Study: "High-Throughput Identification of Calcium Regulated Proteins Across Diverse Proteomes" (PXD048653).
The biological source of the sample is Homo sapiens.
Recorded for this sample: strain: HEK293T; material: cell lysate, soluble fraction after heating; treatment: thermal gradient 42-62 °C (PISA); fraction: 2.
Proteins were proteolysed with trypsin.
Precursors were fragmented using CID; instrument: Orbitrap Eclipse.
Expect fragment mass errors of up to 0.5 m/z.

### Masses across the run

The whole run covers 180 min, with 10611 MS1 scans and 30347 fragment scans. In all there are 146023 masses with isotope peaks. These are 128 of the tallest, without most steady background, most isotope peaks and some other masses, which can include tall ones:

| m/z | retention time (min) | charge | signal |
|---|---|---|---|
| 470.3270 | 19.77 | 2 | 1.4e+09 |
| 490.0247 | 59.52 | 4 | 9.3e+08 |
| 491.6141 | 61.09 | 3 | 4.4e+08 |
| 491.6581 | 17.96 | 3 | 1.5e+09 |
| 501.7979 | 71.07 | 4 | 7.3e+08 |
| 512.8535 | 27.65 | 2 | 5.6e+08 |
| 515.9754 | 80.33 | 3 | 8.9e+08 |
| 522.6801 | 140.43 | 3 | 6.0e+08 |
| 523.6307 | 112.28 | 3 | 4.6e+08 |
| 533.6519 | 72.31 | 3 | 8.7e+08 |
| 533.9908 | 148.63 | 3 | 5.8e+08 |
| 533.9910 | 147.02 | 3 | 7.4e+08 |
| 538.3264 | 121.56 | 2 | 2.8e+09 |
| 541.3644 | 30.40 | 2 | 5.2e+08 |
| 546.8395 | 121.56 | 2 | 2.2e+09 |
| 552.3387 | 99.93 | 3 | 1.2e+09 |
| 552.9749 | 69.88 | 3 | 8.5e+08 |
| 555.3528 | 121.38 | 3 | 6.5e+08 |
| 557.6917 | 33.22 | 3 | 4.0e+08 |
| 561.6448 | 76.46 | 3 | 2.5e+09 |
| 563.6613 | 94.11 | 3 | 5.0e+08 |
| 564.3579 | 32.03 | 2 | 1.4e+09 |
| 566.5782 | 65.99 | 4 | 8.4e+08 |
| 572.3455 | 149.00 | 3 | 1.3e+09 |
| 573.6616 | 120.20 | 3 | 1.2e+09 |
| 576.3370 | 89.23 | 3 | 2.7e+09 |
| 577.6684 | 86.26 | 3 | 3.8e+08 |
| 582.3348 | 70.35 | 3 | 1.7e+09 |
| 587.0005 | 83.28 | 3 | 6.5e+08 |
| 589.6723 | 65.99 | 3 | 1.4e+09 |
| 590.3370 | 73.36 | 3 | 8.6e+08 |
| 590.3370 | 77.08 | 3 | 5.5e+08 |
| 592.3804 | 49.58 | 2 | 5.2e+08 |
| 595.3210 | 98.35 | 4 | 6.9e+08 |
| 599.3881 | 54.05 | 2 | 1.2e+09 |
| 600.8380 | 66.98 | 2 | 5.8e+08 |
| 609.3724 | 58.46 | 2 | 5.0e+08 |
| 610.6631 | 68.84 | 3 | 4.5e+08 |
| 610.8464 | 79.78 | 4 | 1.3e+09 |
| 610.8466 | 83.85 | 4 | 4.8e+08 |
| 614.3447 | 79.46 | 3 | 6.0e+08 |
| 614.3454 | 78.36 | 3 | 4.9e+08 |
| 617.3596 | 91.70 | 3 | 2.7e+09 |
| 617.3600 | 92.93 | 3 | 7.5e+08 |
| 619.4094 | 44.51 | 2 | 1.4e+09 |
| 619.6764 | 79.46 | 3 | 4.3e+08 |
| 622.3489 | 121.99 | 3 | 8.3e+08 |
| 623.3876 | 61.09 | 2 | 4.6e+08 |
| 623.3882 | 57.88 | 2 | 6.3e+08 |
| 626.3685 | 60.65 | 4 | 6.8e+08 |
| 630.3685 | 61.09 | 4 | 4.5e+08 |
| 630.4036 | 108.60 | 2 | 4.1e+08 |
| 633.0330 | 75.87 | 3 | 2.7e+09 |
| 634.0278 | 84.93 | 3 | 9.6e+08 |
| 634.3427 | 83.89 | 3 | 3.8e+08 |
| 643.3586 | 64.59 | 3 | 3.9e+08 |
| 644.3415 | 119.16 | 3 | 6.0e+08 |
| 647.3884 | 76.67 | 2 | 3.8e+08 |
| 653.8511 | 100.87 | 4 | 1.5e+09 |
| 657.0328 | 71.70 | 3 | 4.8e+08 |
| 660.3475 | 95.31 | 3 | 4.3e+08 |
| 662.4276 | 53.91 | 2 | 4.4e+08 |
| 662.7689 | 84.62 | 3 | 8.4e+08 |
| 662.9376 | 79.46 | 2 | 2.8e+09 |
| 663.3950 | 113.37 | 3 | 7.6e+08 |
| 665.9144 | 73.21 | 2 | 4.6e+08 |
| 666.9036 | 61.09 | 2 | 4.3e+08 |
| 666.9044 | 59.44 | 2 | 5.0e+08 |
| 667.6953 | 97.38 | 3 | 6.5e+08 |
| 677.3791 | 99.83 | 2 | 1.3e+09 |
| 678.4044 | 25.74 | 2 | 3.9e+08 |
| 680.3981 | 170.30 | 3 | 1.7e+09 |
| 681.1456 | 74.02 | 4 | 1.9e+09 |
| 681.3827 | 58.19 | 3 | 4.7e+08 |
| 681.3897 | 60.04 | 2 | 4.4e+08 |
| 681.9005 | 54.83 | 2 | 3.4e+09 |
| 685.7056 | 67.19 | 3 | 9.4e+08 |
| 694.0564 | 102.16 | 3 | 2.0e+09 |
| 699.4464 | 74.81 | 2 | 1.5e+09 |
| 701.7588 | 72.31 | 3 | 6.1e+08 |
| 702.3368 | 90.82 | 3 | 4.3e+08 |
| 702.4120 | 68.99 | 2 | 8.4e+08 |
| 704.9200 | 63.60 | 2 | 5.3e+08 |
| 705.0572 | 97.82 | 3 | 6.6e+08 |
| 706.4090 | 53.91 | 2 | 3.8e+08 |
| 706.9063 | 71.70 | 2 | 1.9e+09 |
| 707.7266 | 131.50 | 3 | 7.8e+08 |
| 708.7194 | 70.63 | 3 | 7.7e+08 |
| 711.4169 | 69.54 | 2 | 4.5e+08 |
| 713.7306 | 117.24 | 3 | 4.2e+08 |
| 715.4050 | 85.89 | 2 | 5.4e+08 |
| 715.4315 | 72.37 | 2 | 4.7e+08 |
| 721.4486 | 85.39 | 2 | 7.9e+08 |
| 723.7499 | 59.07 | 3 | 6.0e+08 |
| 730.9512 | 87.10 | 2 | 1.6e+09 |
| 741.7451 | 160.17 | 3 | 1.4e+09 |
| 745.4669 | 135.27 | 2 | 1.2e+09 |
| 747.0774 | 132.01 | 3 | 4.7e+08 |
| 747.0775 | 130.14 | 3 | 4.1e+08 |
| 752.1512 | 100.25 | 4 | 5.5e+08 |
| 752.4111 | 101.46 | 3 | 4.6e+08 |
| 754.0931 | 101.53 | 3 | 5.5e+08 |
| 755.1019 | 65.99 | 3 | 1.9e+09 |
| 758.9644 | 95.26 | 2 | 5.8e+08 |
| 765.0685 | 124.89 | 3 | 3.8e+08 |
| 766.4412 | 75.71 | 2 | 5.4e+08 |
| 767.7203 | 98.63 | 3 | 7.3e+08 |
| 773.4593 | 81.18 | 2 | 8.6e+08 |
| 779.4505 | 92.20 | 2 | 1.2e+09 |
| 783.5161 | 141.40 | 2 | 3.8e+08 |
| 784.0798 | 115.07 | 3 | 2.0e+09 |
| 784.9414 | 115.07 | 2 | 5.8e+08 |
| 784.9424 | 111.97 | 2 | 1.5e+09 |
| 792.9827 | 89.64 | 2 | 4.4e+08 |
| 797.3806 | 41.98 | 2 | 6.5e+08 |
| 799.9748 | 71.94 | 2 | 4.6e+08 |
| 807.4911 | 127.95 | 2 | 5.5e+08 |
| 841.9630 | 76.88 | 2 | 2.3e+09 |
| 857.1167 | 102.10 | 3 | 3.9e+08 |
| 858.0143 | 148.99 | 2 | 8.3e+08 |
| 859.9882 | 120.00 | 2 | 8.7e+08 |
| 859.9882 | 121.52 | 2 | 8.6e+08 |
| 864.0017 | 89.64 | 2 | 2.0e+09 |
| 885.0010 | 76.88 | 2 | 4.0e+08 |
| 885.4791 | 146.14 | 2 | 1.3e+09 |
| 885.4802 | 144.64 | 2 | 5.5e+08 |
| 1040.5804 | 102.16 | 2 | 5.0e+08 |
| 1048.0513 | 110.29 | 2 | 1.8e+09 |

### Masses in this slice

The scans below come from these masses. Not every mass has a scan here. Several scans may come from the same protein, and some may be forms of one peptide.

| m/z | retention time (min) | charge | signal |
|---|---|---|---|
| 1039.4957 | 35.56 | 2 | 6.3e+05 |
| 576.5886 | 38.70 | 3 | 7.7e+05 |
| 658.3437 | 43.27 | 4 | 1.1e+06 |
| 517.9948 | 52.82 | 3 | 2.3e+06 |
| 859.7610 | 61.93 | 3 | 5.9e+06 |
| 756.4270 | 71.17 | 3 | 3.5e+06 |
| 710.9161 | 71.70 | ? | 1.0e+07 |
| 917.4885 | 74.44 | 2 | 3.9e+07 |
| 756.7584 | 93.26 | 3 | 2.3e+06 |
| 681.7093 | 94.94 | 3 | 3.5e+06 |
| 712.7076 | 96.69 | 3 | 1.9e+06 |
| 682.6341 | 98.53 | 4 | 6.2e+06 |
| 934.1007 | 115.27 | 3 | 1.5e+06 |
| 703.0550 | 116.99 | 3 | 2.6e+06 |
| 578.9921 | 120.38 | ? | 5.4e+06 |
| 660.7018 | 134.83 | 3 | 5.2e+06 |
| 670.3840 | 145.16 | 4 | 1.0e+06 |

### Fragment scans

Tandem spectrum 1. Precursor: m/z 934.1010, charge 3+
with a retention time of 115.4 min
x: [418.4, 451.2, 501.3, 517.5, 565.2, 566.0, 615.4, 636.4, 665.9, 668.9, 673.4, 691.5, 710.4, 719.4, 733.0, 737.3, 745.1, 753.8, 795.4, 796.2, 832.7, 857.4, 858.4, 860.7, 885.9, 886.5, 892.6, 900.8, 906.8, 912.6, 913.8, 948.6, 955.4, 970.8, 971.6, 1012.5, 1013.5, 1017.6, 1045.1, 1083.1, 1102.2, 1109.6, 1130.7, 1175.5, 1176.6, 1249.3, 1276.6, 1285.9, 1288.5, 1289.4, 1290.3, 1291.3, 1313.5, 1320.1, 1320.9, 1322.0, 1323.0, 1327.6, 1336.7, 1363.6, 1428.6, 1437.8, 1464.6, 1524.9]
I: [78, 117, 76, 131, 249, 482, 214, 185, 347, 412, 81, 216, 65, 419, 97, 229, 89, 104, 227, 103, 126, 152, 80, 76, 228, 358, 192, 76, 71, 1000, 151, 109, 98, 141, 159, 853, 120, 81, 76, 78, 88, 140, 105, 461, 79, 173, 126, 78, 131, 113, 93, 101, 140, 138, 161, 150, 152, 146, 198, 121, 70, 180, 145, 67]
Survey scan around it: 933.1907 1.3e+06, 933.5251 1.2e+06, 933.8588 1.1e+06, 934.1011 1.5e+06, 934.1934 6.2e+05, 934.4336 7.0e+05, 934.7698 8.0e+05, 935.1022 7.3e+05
Hits: {"(tmtpro)-EDC(cam)FDGDHTFEDIGLAAGRSQR": "toss-up"}
Ions assigned: b12²⁺ or y16²⁺ 886.5, b9²⁺ 691.5, b21²⁺ 1313.5, b9-H2O 1363.6, y13²⁺ 710.4

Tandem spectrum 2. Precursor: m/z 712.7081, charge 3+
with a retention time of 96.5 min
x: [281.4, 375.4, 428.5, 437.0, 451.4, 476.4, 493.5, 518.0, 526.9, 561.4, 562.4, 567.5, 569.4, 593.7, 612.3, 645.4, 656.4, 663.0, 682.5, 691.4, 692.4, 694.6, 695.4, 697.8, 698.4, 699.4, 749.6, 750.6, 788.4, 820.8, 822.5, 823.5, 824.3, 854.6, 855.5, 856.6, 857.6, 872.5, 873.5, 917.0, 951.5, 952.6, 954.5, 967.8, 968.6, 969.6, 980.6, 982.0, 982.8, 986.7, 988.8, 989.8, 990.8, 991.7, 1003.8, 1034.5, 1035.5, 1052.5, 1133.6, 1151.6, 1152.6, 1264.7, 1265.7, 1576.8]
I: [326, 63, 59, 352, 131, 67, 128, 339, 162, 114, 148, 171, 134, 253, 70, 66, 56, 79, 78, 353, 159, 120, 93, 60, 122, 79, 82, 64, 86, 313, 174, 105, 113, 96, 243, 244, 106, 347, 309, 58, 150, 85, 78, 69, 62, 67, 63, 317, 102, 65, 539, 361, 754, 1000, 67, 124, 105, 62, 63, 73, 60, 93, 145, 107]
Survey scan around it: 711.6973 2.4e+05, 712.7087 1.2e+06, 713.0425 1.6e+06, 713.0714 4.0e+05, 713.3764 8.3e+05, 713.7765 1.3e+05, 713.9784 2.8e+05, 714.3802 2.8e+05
Hits: {"(tmtpro)-GAEEMETVIPVDVMRR": "near certain"}
Ions assigned: b4 691.4, y7²⁺ 437.0, y7 872.5, y4²⁺ 281.4, b15²⁺ 982.0, y10²⁺ 593.7, y7-NH3 855.5, b5 822.5, b8-H2O²⁺ 567.5, b7²⁺ 526.9, b4 M+1 692.4, b6 951.5, b3 562.4, y8²⁺ 493.5, b7-H2O 1034.5, y4 561.4, b5 M+1 823.5, y7-H2O 854.6, b9 1264.7, b6 M+1 952.6, b8 1151.6, b8-H2O 1133.6, b7 1052.5, b8 M+1 1152.6

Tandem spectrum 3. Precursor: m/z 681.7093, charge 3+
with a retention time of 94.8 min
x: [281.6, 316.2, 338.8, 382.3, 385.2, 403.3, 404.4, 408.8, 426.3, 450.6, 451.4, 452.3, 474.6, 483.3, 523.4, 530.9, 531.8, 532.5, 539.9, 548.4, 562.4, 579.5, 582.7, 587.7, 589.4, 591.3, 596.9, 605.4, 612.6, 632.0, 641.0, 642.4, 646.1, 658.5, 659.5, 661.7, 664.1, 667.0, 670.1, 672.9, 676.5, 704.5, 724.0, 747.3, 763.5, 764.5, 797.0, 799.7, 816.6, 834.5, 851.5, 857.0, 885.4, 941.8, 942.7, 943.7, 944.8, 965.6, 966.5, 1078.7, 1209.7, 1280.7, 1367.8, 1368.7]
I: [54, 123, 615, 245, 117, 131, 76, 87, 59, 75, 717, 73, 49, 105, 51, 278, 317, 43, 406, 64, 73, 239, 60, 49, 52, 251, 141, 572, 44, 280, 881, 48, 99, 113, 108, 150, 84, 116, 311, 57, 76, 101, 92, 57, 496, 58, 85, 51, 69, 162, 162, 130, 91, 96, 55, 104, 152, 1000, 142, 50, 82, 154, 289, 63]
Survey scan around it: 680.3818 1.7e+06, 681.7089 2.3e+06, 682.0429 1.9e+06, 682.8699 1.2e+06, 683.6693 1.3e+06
Hits: {"(tmtpro)-VEGNFNPFASPQK(tmtpro)": "near certain"}
Ions assigned: b6 965.6, b9²⁺ 641.0, y1 451.4, y3²⁺ 338.8, b8²⁺ 605.4, y4 763.5, y7²⁺ 539.9, b7²⁺ 531.8, y9²⁺ 670.1, b10 1367.8, b9-H2O²⁺ 632.0, y7-H2O²⁺ 530.9, y4²⁺ 382.3, y2 579.5, y5 834.5, b5 851.5, b9 1280.7, b6 M+1 966.5, y3-H2O 658.5, b6²⁺ 483.3, b4 704.5, b11-H2O²⁺ 724.0, b12²⁺ 797.0, b8 1209.7, y3 676.5, y1 M+1 452.3, y5-H2O 816.6, b10 M+1 1368.7, b5²⁺ 426.3, y4 M+1 764.5, y7 1078.7

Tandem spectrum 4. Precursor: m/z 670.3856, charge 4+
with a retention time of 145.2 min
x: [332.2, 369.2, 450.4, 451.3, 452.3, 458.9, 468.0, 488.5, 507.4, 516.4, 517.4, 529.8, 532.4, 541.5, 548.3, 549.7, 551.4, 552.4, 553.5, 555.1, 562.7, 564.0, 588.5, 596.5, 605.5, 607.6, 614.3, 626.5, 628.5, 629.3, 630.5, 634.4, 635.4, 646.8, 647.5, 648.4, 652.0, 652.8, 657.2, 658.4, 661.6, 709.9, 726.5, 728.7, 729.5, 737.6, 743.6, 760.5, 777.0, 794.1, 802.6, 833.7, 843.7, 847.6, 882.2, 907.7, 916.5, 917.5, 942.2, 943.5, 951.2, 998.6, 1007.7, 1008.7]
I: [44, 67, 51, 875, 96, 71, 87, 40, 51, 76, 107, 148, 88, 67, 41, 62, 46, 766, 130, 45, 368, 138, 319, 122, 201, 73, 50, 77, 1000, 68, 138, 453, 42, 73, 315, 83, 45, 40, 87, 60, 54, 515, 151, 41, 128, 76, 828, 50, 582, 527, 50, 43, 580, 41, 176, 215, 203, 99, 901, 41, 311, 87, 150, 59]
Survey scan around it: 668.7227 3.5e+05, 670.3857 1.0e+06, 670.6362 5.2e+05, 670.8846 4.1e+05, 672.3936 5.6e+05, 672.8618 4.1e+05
Hits: {"(tmtpro)-K(tmtpro)PTFMDEEVQSILTK(tmtpro)": "near certain"}
Ions assigned: b11-H2O²⁺ 942.2, y1 451.3, y2 552.4, b9²⁺ 843.7, b8²⁺ 794.1, b11²⁺ 951.2, b10²⁺ or a3 907.7, b12²⁺ 1007.7, y2 M+1 553.5, b7²⁺ 729.5, y1 M+1 452.3, b12-H2O²⁺ 998.6, b1 737.6, y4-H2O 760.5, y5-H2O 847.6

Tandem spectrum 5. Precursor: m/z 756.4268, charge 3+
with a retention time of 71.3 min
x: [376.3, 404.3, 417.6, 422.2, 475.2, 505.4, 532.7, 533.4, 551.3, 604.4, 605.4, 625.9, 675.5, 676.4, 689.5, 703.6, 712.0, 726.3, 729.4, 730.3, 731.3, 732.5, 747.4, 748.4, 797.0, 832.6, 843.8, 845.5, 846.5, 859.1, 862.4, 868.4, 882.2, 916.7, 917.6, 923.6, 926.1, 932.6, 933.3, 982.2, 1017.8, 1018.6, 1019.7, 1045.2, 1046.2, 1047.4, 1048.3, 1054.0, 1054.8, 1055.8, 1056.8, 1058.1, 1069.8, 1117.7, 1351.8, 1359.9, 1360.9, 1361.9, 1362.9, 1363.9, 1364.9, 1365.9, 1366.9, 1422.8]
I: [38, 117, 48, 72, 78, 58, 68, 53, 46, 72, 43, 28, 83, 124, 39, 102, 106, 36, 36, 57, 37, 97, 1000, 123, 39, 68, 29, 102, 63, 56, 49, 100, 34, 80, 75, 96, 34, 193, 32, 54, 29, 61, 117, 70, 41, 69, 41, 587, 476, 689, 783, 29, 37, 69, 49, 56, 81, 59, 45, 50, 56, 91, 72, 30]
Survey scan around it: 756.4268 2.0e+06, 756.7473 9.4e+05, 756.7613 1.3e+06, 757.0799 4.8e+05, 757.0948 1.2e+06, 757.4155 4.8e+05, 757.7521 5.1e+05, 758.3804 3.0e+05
Hits: {"(tmtpro)-VTVAGLAGK(tmtpro)DPVQ(deam)C(cam)SR": "near certain"}
Ions assigned: y6 747.4, y15²⁺ 932.6, y9²⁺ 676.4, y6 M+1 748.4, b1 404.3, y10²⁺ 712.0, b9²⁺ 703.6, b6 845.5, b5 732.5, b13²⁺ or y15-H2O²⁺ 923.6, b4 675.5, b7 916.7, b3 604.4, y3 422.2, y13²⁺ 832.6, b6 M+1 846.5, b2 505.4, b12²⁺ 859.1, y9 1351.8, y7 862.4, y4 551.3, y12²⁺ 797.0, a1 376.3, y6-H2O 729.4, y14²⁺ 882.2, y10 1422.8

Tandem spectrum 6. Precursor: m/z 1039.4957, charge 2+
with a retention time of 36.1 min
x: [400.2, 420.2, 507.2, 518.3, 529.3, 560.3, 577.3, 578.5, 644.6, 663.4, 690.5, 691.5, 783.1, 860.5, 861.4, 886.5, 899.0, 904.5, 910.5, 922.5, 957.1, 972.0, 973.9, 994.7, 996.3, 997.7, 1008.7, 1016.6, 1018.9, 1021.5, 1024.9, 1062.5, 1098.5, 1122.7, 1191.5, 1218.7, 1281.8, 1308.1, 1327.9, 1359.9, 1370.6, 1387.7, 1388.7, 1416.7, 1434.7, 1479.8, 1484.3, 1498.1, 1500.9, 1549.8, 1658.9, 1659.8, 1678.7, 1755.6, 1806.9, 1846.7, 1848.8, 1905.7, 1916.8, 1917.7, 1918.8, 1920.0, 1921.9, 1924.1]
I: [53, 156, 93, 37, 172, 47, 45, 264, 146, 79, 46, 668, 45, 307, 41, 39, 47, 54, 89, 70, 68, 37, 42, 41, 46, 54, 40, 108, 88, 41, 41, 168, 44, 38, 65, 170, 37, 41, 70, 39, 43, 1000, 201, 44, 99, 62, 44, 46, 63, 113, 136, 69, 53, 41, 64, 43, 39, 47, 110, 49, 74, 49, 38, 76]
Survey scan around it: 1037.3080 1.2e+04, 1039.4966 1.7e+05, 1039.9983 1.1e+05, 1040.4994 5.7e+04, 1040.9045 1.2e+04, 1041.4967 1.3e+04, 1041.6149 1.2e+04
Hits: {"(tmtpro)-DSAIPVESDTDDEGAPR": "near certain"}
Ions assigned: y13 1387.7, b4 691.5, y8 860.5, b3 578.5, y13 M+1 1388.7, y5 529.3, b9 1218.7, y10 1062.5, b1 420.2, y16 1658.9, b12 1549.8, b7 1016.6, b11 1434.7, b2 507.2, y16 M+1 1659.8, y11 1191.5, b15 1806.9, b13 1678.7, y4 400.2, b3-H2O 560.3, y13-NH3 1370.6, y8 M+1 861.4

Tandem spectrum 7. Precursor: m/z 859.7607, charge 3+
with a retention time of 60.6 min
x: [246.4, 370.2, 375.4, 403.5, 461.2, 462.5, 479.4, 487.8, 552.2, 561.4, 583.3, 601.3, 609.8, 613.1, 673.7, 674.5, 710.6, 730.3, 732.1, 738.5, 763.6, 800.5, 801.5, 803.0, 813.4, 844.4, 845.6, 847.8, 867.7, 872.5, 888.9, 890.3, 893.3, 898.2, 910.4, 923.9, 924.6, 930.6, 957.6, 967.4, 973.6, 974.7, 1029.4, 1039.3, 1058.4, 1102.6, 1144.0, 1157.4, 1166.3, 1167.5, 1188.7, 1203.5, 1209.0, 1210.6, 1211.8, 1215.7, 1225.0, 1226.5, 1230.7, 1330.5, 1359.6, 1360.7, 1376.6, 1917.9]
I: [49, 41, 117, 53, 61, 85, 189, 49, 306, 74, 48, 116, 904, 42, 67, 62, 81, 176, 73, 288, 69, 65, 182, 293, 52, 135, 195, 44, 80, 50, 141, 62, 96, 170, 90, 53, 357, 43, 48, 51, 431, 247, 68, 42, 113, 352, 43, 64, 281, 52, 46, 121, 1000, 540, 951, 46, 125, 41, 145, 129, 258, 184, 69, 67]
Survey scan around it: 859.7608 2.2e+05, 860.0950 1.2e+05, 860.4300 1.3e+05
Hits: {"(tmtpro)-RQQQEEDEQETAALLEEAR": "near certain"}
Ions assigned: b7²⁺ 609.8, y9 973.6, b13²⁺ 924.6, y10 1102.6, y10²⁺ or b6²⁺ 552.2, b17²⁺ 1166.3, y12 1359.6, b4 845.6, y12 M+1 1360.7, y7 801.5, y6 730.3, y11 1230.7, b12²⁺ 888.9, b11-H2O²⁺ 844.4, y3 375.4, a2 561.4, b1 461.2, y8 872.5, y2 246.4, b5-NH3 957.6

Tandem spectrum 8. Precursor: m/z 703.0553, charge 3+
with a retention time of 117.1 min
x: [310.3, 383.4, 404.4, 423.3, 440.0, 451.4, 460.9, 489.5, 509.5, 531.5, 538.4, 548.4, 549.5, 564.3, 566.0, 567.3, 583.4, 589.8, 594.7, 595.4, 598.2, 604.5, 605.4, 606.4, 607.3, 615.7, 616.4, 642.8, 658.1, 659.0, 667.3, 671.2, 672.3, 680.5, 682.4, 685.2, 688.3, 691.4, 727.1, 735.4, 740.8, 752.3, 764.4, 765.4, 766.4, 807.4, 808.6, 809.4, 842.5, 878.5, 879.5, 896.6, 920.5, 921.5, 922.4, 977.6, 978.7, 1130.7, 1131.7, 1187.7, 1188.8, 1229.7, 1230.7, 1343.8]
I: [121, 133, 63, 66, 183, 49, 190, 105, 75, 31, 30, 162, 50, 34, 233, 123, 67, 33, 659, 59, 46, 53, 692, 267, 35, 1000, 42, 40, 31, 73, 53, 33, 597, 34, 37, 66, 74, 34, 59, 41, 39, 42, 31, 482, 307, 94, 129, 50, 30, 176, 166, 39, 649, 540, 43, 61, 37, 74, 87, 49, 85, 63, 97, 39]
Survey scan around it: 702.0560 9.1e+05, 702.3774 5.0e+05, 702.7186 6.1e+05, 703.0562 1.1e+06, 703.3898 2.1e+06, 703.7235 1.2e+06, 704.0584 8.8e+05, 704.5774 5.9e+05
Hits: none found

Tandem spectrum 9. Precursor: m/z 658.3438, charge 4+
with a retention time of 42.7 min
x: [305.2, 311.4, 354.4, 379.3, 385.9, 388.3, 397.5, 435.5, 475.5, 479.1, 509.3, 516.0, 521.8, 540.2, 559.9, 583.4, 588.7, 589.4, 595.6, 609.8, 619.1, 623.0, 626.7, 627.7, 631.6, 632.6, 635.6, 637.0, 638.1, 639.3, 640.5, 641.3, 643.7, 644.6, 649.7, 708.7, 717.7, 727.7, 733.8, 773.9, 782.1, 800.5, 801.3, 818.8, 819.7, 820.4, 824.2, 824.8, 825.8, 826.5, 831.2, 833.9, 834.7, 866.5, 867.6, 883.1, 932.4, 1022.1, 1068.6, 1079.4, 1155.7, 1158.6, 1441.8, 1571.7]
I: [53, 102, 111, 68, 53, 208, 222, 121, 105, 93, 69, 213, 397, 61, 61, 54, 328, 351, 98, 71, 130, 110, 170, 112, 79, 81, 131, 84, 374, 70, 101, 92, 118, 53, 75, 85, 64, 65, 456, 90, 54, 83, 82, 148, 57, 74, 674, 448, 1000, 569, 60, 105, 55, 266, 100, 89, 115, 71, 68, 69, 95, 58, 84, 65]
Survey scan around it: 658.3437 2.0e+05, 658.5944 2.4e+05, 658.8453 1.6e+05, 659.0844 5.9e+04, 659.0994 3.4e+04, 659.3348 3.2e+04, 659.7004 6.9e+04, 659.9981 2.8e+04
Hits: {"(tmtpro)-GLLYDSDEEDEERPARK(tmtpro)": "near certain"}
Ions assigned: y10³⁺ 521.8, y2-H2O or y12³⁺ 589.4, b3 588.7, b5 866.5, y4²⁺ 388.3, b2 475.5, b5 M+1 867.6, y7²⁺ 595.6, y9³⁺ 479.1, y12²⁺ 883.1, y9-H2O²⁺ 708.7, b10 1441.8, y14²⁺ 1022.1, b7 1068.6, b16³⁺ 727.7, y9²⁺ 717.7, y10²⁺ 782.1

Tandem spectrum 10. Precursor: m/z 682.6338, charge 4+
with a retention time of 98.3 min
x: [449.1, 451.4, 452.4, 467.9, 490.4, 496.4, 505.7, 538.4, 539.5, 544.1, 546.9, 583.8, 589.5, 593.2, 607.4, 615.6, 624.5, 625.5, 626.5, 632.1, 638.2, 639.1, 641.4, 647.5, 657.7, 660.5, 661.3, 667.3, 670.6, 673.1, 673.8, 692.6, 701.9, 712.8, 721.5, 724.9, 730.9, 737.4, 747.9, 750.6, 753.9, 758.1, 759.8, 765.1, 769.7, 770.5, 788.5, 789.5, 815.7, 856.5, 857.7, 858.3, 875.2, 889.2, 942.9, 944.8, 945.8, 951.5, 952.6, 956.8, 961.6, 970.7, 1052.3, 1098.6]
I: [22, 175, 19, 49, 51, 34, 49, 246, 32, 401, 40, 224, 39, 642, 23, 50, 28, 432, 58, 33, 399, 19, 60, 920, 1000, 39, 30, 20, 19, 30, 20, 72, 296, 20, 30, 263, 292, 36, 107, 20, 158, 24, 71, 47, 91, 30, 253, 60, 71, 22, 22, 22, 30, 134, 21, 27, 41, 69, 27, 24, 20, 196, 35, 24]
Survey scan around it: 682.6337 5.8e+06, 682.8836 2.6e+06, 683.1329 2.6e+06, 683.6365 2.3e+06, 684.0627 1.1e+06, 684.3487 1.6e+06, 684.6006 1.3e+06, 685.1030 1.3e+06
Hits: {"(tmtpro)-IK(tmtpro)EIHDGLDFYYSSK(tmtpro)": "near certain"}
Ions assigned: b11³⁺ 647.5, b10³⁺ 593.2, y3 625.5, b9³⁺ 544.1, b7²⁺ or b12³⁺ 701.9, b13³⁺ 730.9, y4 788.5, y2 538.4, y12³⁺ 583.8, b11²⁺ 970.7, y1 451.4, b10²⁺ 889.2, b9²⁺ 815.7, y5 951.5, y4 M+1 789.5, y3 M+1 626.5, y2 M+1 539.5, y12²⁺ 875.2, y5 M+1 952.6, b8²⁺ 758.1, y6 1098.6, y1 M+1 452.4

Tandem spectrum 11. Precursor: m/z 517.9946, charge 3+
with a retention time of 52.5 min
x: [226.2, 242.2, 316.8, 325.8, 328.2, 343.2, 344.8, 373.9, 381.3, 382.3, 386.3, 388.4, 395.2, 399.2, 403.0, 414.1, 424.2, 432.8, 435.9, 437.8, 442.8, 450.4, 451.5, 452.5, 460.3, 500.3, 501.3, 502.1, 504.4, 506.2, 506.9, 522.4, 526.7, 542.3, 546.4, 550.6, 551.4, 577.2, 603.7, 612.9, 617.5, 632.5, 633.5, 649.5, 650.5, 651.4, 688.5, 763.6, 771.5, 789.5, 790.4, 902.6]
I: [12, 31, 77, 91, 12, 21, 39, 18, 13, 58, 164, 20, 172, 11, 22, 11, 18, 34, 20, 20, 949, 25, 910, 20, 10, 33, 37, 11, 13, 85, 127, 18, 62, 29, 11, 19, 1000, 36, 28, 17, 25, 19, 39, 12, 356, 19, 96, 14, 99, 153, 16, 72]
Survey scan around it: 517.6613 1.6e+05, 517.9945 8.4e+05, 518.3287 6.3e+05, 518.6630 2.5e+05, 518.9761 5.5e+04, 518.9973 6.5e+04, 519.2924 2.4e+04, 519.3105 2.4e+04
Hits: {"(tmtpro)-IQAATLQAK(tmtpro)": "near certain"}
Ions assigned: b8²⁺ 551.4, b6-H2O²⁺ 442.8, y1 451.5, y3 650.5, b5²⁺ 395.2, b5-H2O²⁺ 386.3, b5 789.5, b7-H2O²⁺ 506.9, b5-H2O 771.5, b4 688.5, y3²⁺ 325.8, b6 902.6, y4²⁺ 382.3, b4²⁺ 344.8, y3-NH3 633.5, y5²⁺ 432.8, b3 617.5, y1 M+1 452.5, y3 M+1 651.4, b5 M+1 790.4, y4 763.6

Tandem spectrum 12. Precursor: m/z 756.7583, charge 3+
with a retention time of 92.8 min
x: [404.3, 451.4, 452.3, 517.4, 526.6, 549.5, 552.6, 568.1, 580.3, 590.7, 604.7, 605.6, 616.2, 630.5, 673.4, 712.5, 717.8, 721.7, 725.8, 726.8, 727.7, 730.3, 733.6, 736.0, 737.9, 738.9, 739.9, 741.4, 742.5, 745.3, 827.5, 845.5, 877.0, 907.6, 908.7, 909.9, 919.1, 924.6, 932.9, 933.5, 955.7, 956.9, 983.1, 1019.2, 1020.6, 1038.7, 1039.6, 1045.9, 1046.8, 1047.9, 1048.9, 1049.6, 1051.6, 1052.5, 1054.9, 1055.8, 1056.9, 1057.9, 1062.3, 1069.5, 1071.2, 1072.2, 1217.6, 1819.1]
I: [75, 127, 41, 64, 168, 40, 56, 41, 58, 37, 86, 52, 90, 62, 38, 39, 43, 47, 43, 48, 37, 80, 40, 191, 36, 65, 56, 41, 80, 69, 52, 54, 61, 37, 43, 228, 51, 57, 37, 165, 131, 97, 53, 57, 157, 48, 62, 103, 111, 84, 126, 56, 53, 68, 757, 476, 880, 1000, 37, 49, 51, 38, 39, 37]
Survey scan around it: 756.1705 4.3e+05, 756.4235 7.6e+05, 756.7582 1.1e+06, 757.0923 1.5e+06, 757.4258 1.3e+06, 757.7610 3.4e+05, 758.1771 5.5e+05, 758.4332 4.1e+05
Hits: {"(tmtpro)-VIIWREENGTWEK(tmtpro)": "very likely"}
Ions assigned: b12²⁺ 909.9, y6-H2O 1020.6, b5-NH3 955.7, y1 451.4, b7²⁺ 616.2, b1 404.3, b2 517.4, b3 630.5, y2 580.3, y5 924.6, y6 1038.7, y1 M+1 452.3

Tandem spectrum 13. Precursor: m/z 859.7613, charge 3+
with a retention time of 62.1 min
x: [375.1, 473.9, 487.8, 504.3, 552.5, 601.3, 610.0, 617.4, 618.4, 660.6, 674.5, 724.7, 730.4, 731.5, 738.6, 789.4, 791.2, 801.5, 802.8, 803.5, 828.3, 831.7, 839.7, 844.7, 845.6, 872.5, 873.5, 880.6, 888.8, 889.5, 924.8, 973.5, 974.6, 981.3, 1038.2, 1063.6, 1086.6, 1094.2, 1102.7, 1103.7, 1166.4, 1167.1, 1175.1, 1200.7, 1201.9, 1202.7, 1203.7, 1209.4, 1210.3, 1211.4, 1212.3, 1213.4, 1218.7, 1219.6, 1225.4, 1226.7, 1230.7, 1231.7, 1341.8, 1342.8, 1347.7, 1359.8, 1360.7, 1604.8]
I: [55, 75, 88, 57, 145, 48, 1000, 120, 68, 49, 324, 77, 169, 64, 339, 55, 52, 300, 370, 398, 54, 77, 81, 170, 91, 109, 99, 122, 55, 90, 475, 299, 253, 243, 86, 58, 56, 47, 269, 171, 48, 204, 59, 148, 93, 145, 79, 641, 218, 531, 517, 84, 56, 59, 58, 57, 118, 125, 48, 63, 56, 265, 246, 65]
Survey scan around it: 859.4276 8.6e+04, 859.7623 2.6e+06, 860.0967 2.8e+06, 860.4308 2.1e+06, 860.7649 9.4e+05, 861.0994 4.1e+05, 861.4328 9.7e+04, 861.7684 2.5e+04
Same precursor as scan 7, but 2 min later. Recurring here: that scan's y3, y6, y7, y8, y9, y10, y11 and y12.
Hits: {"(tmtpro)-RQQQEEDEQETAALLEEAR": "near certain"}
Ions assigned: b7²⁺ 610.0, b13²⁺ 924.8, b10²⁺ or y14²⁺ 802.8, b9²⁺ 738.6, b8²⁺ 674.5, y7 801.5, y9 973.5, y10 1102.7, y12 1359.8, y12 M+1 1360.7, b14²⁺ 981.3, b11-H2O²⁺ 844.7, y6 730.4, b7-H2O 1200.7, y5 617.4, y11 1230.7, y8 872.5, b10 1604.8, y6 M+1 731.5, y4 504.3, b8 1347.7, b6-NH3 1086.6, b7 1218.7, b12²⁺ 888.8, y3 375.1, y12-H2O 1341.8

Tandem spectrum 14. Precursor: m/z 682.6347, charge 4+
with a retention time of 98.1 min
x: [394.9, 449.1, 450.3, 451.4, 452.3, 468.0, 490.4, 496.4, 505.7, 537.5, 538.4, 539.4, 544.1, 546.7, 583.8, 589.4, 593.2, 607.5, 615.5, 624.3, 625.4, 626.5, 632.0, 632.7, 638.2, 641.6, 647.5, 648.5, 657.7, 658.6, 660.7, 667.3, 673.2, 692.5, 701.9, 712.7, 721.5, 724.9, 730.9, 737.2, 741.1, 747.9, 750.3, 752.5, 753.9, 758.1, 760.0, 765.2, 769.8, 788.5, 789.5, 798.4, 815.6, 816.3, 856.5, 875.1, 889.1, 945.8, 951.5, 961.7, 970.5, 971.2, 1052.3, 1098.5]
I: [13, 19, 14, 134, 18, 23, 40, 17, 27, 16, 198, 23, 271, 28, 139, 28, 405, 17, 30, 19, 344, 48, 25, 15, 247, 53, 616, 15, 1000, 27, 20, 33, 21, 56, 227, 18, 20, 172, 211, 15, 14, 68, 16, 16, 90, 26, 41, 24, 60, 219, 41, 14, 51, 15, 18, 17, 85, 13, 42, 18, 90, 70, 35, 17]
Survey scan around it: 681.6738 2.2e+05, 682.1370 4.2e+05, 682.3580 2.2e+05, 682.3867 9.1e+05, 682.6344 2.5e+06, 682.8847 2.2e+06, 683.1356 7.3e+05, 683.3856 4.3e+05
Same precursor as scan 10 and at about the same time. The peaks in common include scan 10's b11³⁺, b13³⁺, y1, y2, y3, y4, y5 and y12³⁺.
Hits: {"(tmtpro)-IK(tmtpro)EIHDGLDFYYSSK(tmtpro)": "near certain"}
Ions assigned: b11³⁺ 647.5, b10³⁺ 593.2, y3 625.4, b9³⁺ 544.1, b7²⁺ or b12³⁺ 701.9, y4 788.5, b13³⁺ 730.9, y2 538.4, y12³⁺ 583.8, y1 451.4, b11²⁺ 970.5, b10²⁺ 889.1, b9²⁺ 815.6, y3 M+1 626.5, y5 951.5, y4 M+1 789.5, b3²⁺ 490.4, b12²⁺ 1052.3, b5²⁺ 615.5, b8²⁺ 758.1, y2 M+1 539.4, y1 M+1 452.3

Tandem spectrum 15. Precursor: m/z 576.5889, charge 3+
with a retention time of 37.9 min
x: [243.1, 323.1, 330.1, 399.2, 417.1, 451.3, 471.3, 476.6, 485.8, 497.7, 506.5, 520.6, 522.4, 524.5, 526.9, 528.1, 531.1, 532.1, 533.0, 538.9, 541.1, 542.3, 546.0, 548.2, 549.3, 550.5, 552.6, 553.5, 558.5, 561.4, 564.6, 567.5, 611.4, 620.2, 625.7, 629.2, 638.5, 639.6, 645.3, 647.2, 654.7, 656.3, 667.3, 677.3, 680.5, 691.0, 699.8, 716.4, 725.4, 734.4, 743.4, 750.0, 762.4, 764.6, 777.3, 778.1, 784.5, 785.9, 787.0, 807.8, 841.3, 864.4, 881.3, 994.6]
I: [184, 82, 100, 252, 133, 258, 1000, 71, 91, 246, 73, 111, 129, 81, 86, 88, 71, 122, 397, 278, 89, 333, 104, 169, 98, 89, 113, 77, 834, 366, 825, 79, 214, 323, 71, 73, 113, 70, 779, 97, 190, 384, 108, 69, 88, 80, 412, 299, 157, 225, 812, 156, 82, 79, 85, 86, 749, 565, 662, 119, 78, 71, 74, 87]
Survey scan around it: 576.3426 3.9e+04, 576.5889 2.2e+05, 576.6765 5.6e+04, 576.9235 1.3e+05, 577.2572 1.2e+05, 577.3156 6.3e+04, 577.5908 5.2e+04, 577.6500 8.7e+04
Hits: {"(ac)-AESSESFTMASSPAQR": "near certain"}
Ions assigned: y4 471.3, y5 558.5, y14²⁺ 743.4, y6 645.3, y13²⁺ 699.8, y12²⁺ 656.3, b10²⁺ 542.3, b12-H2O²⁺ 620.2, y7 716.4, b4-H2O 399.2, b9-H2O²⁺ 497.7, b2 243.1, y10²⁺ 548.2, b4 417.1, y15²⁺ 807.8, b3 330.1, b15²⁺ 777.3, b7-H2O 762.4, y13-H2O²⁺ 691.0, b8 881.3, b12²⁺ 629.2

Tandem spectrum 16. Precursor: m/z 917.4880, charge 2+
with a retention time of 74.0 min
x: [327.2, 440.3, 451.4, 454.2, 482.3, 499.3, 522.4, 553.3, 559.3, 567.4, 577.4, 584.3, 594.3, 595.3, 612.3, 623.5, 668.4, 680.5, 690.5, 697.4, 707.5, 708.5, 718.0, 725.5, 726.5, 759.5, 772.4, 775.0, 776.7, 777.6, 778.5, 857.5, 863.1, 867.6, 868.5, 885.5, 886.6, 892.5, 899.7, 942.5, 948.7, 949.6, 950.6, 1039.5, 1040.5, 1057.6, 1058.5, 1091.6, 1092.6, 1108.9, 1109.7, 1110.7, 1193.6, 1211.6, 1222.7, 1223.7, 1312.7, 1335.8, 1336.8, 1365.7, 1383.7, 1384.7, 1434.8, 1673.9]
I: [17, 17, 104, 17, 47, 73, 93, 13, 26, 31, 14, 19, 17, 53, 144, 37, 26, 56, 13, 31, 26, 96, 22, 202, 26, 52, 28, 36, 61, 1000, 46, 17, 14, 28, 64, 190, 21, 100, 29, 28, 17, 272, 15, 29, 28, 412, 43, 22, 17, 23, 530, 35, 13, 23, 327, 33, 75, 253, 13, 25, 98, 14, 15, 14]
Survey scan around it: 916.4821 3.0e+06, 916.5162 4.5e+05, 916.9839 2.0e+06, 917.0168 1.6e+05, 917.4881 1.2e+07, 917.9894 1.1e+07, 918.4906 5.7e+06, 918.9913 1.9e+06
Hits: {"GDINVLLC(cam)GDPGTAK(tmtpro)": "near certain"}
Ions assigned: y5 777.6, y8 1109.7, b10 1057.6, y9 1222.7, y7 949.6, y10 1335.8, b7 725.5, b8 885.5, b6 612.3, y1 451.4, y6 892.5, b14 1383.7, b7-NH3 708.5, y2 522.4, b13 1312.7, b5 499.3, b8-NH3 868.5, y4 680.5, b6-NH3 595.3, y5-H2O 759.5, b5-NH3 482.3, y5 M+1 778.5, b10 M+1 1058.5, y3 623.5, y12²⁺ 775.0, y8 M+1 1110.7, y9 M+1 1223.7, a7 697.4, b10-H2O 1039.5, b8-H2O 867.6, b9 942.5, b7-H2O 707.5, b7 M+1 726.5, y10²⁺ 668.4, b14-H2O 1365.7, b12 1211.6, y11²⁺ 718.0, y8-H2O 1091.6, b8 M+1 886.6, b6-H2O 594.3, y7 M+1 950.6, b14 M+1 1384.7, y10 M+1 1336.8

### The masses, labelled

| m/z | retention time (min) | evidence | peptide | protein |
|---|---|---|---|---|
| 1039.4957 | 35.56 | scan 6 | (tmtpro)-DSAIPVESDTDDEGAPR | NMD3 |
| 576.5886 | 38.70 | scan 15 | (ac)-AESSESFTMASSPAQR | MCM2 |
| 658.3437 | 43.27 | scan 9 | (tmtpro)-GLLYDSDEEDEERPARK(tmtpro) | MCM2 |
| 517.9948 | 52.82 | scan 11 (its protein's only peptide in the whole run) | (tmtpro)-IQAATLQAK(tmtpro) | TTC39A (rests on one peptide) |
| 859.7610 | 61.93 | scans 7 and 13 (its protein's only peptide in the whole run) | (tmtpro)-RQQQEEDEQETAALLEEAR | YJU2 (rests on one peptide) |
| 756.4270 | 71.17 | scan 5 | (tmtpro)-VTVAGLAGK(tmtpro)DPVQ(deam)C(cam)SR | PARK7 |
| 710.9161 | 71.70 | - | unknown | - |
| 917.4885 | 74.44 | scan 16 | GDINVLLC(cam)GDPGTAK(tmtpro) | MCM2 |
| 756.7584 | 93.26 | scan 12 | (tmtpro)-VIIWREENGTWEK(tmtpro) | SEC13 |
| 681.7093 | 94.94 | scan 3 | (tmtpro)-VEGNFNPFASPQK(tmtpro) | ILRUN |
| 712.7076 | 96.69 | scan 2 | (tmtpro)-GAEEMETVIPVDVMRR | PARK7 |
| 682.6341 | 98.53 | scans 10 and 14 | (tmtpro)-IK(tmtpro)EIHDGLDFYYSSK(tmtpro) | NMD3 |
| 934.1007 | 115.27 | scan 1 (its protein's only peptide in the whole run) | (tmtpro)-EDC(cam)FDGDHTFEDIGLAAGRSQR (uncertain) | HMGXB4, if the peptide is right (rests on one peptide) |
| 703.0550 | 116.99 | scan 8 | unknown | - |
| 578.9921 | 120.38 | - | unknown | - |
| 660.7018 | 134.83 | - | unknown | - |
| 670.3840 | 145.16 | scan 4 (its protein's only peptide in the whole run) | (tmtpro)-K(tmtpro)PTFMDEEVQSILTK(tmtpro) | MRPS22 (rests on one peptide) |

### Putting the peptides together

- Scans 2 and 5: 2 peptides of Parkinson disease protein 7 (PARK7, Q99497). These scans cover residues 13-28 and 33-48 of its 189 residues.
- Scans 6, 10 and 14: 2 peptides of 60S ribosomal export protein NMD3 (NMD3, Q96D46). These scans cover residues 188-202 and 461-477 of its 503 residues.
- Scans 9, 15 and 16: 3 peptides of DNA replication licensing factor MCM2 (MCM2, P49736). These scans cover residues 2-17, 134-150 and 515-529 of its 904 residues.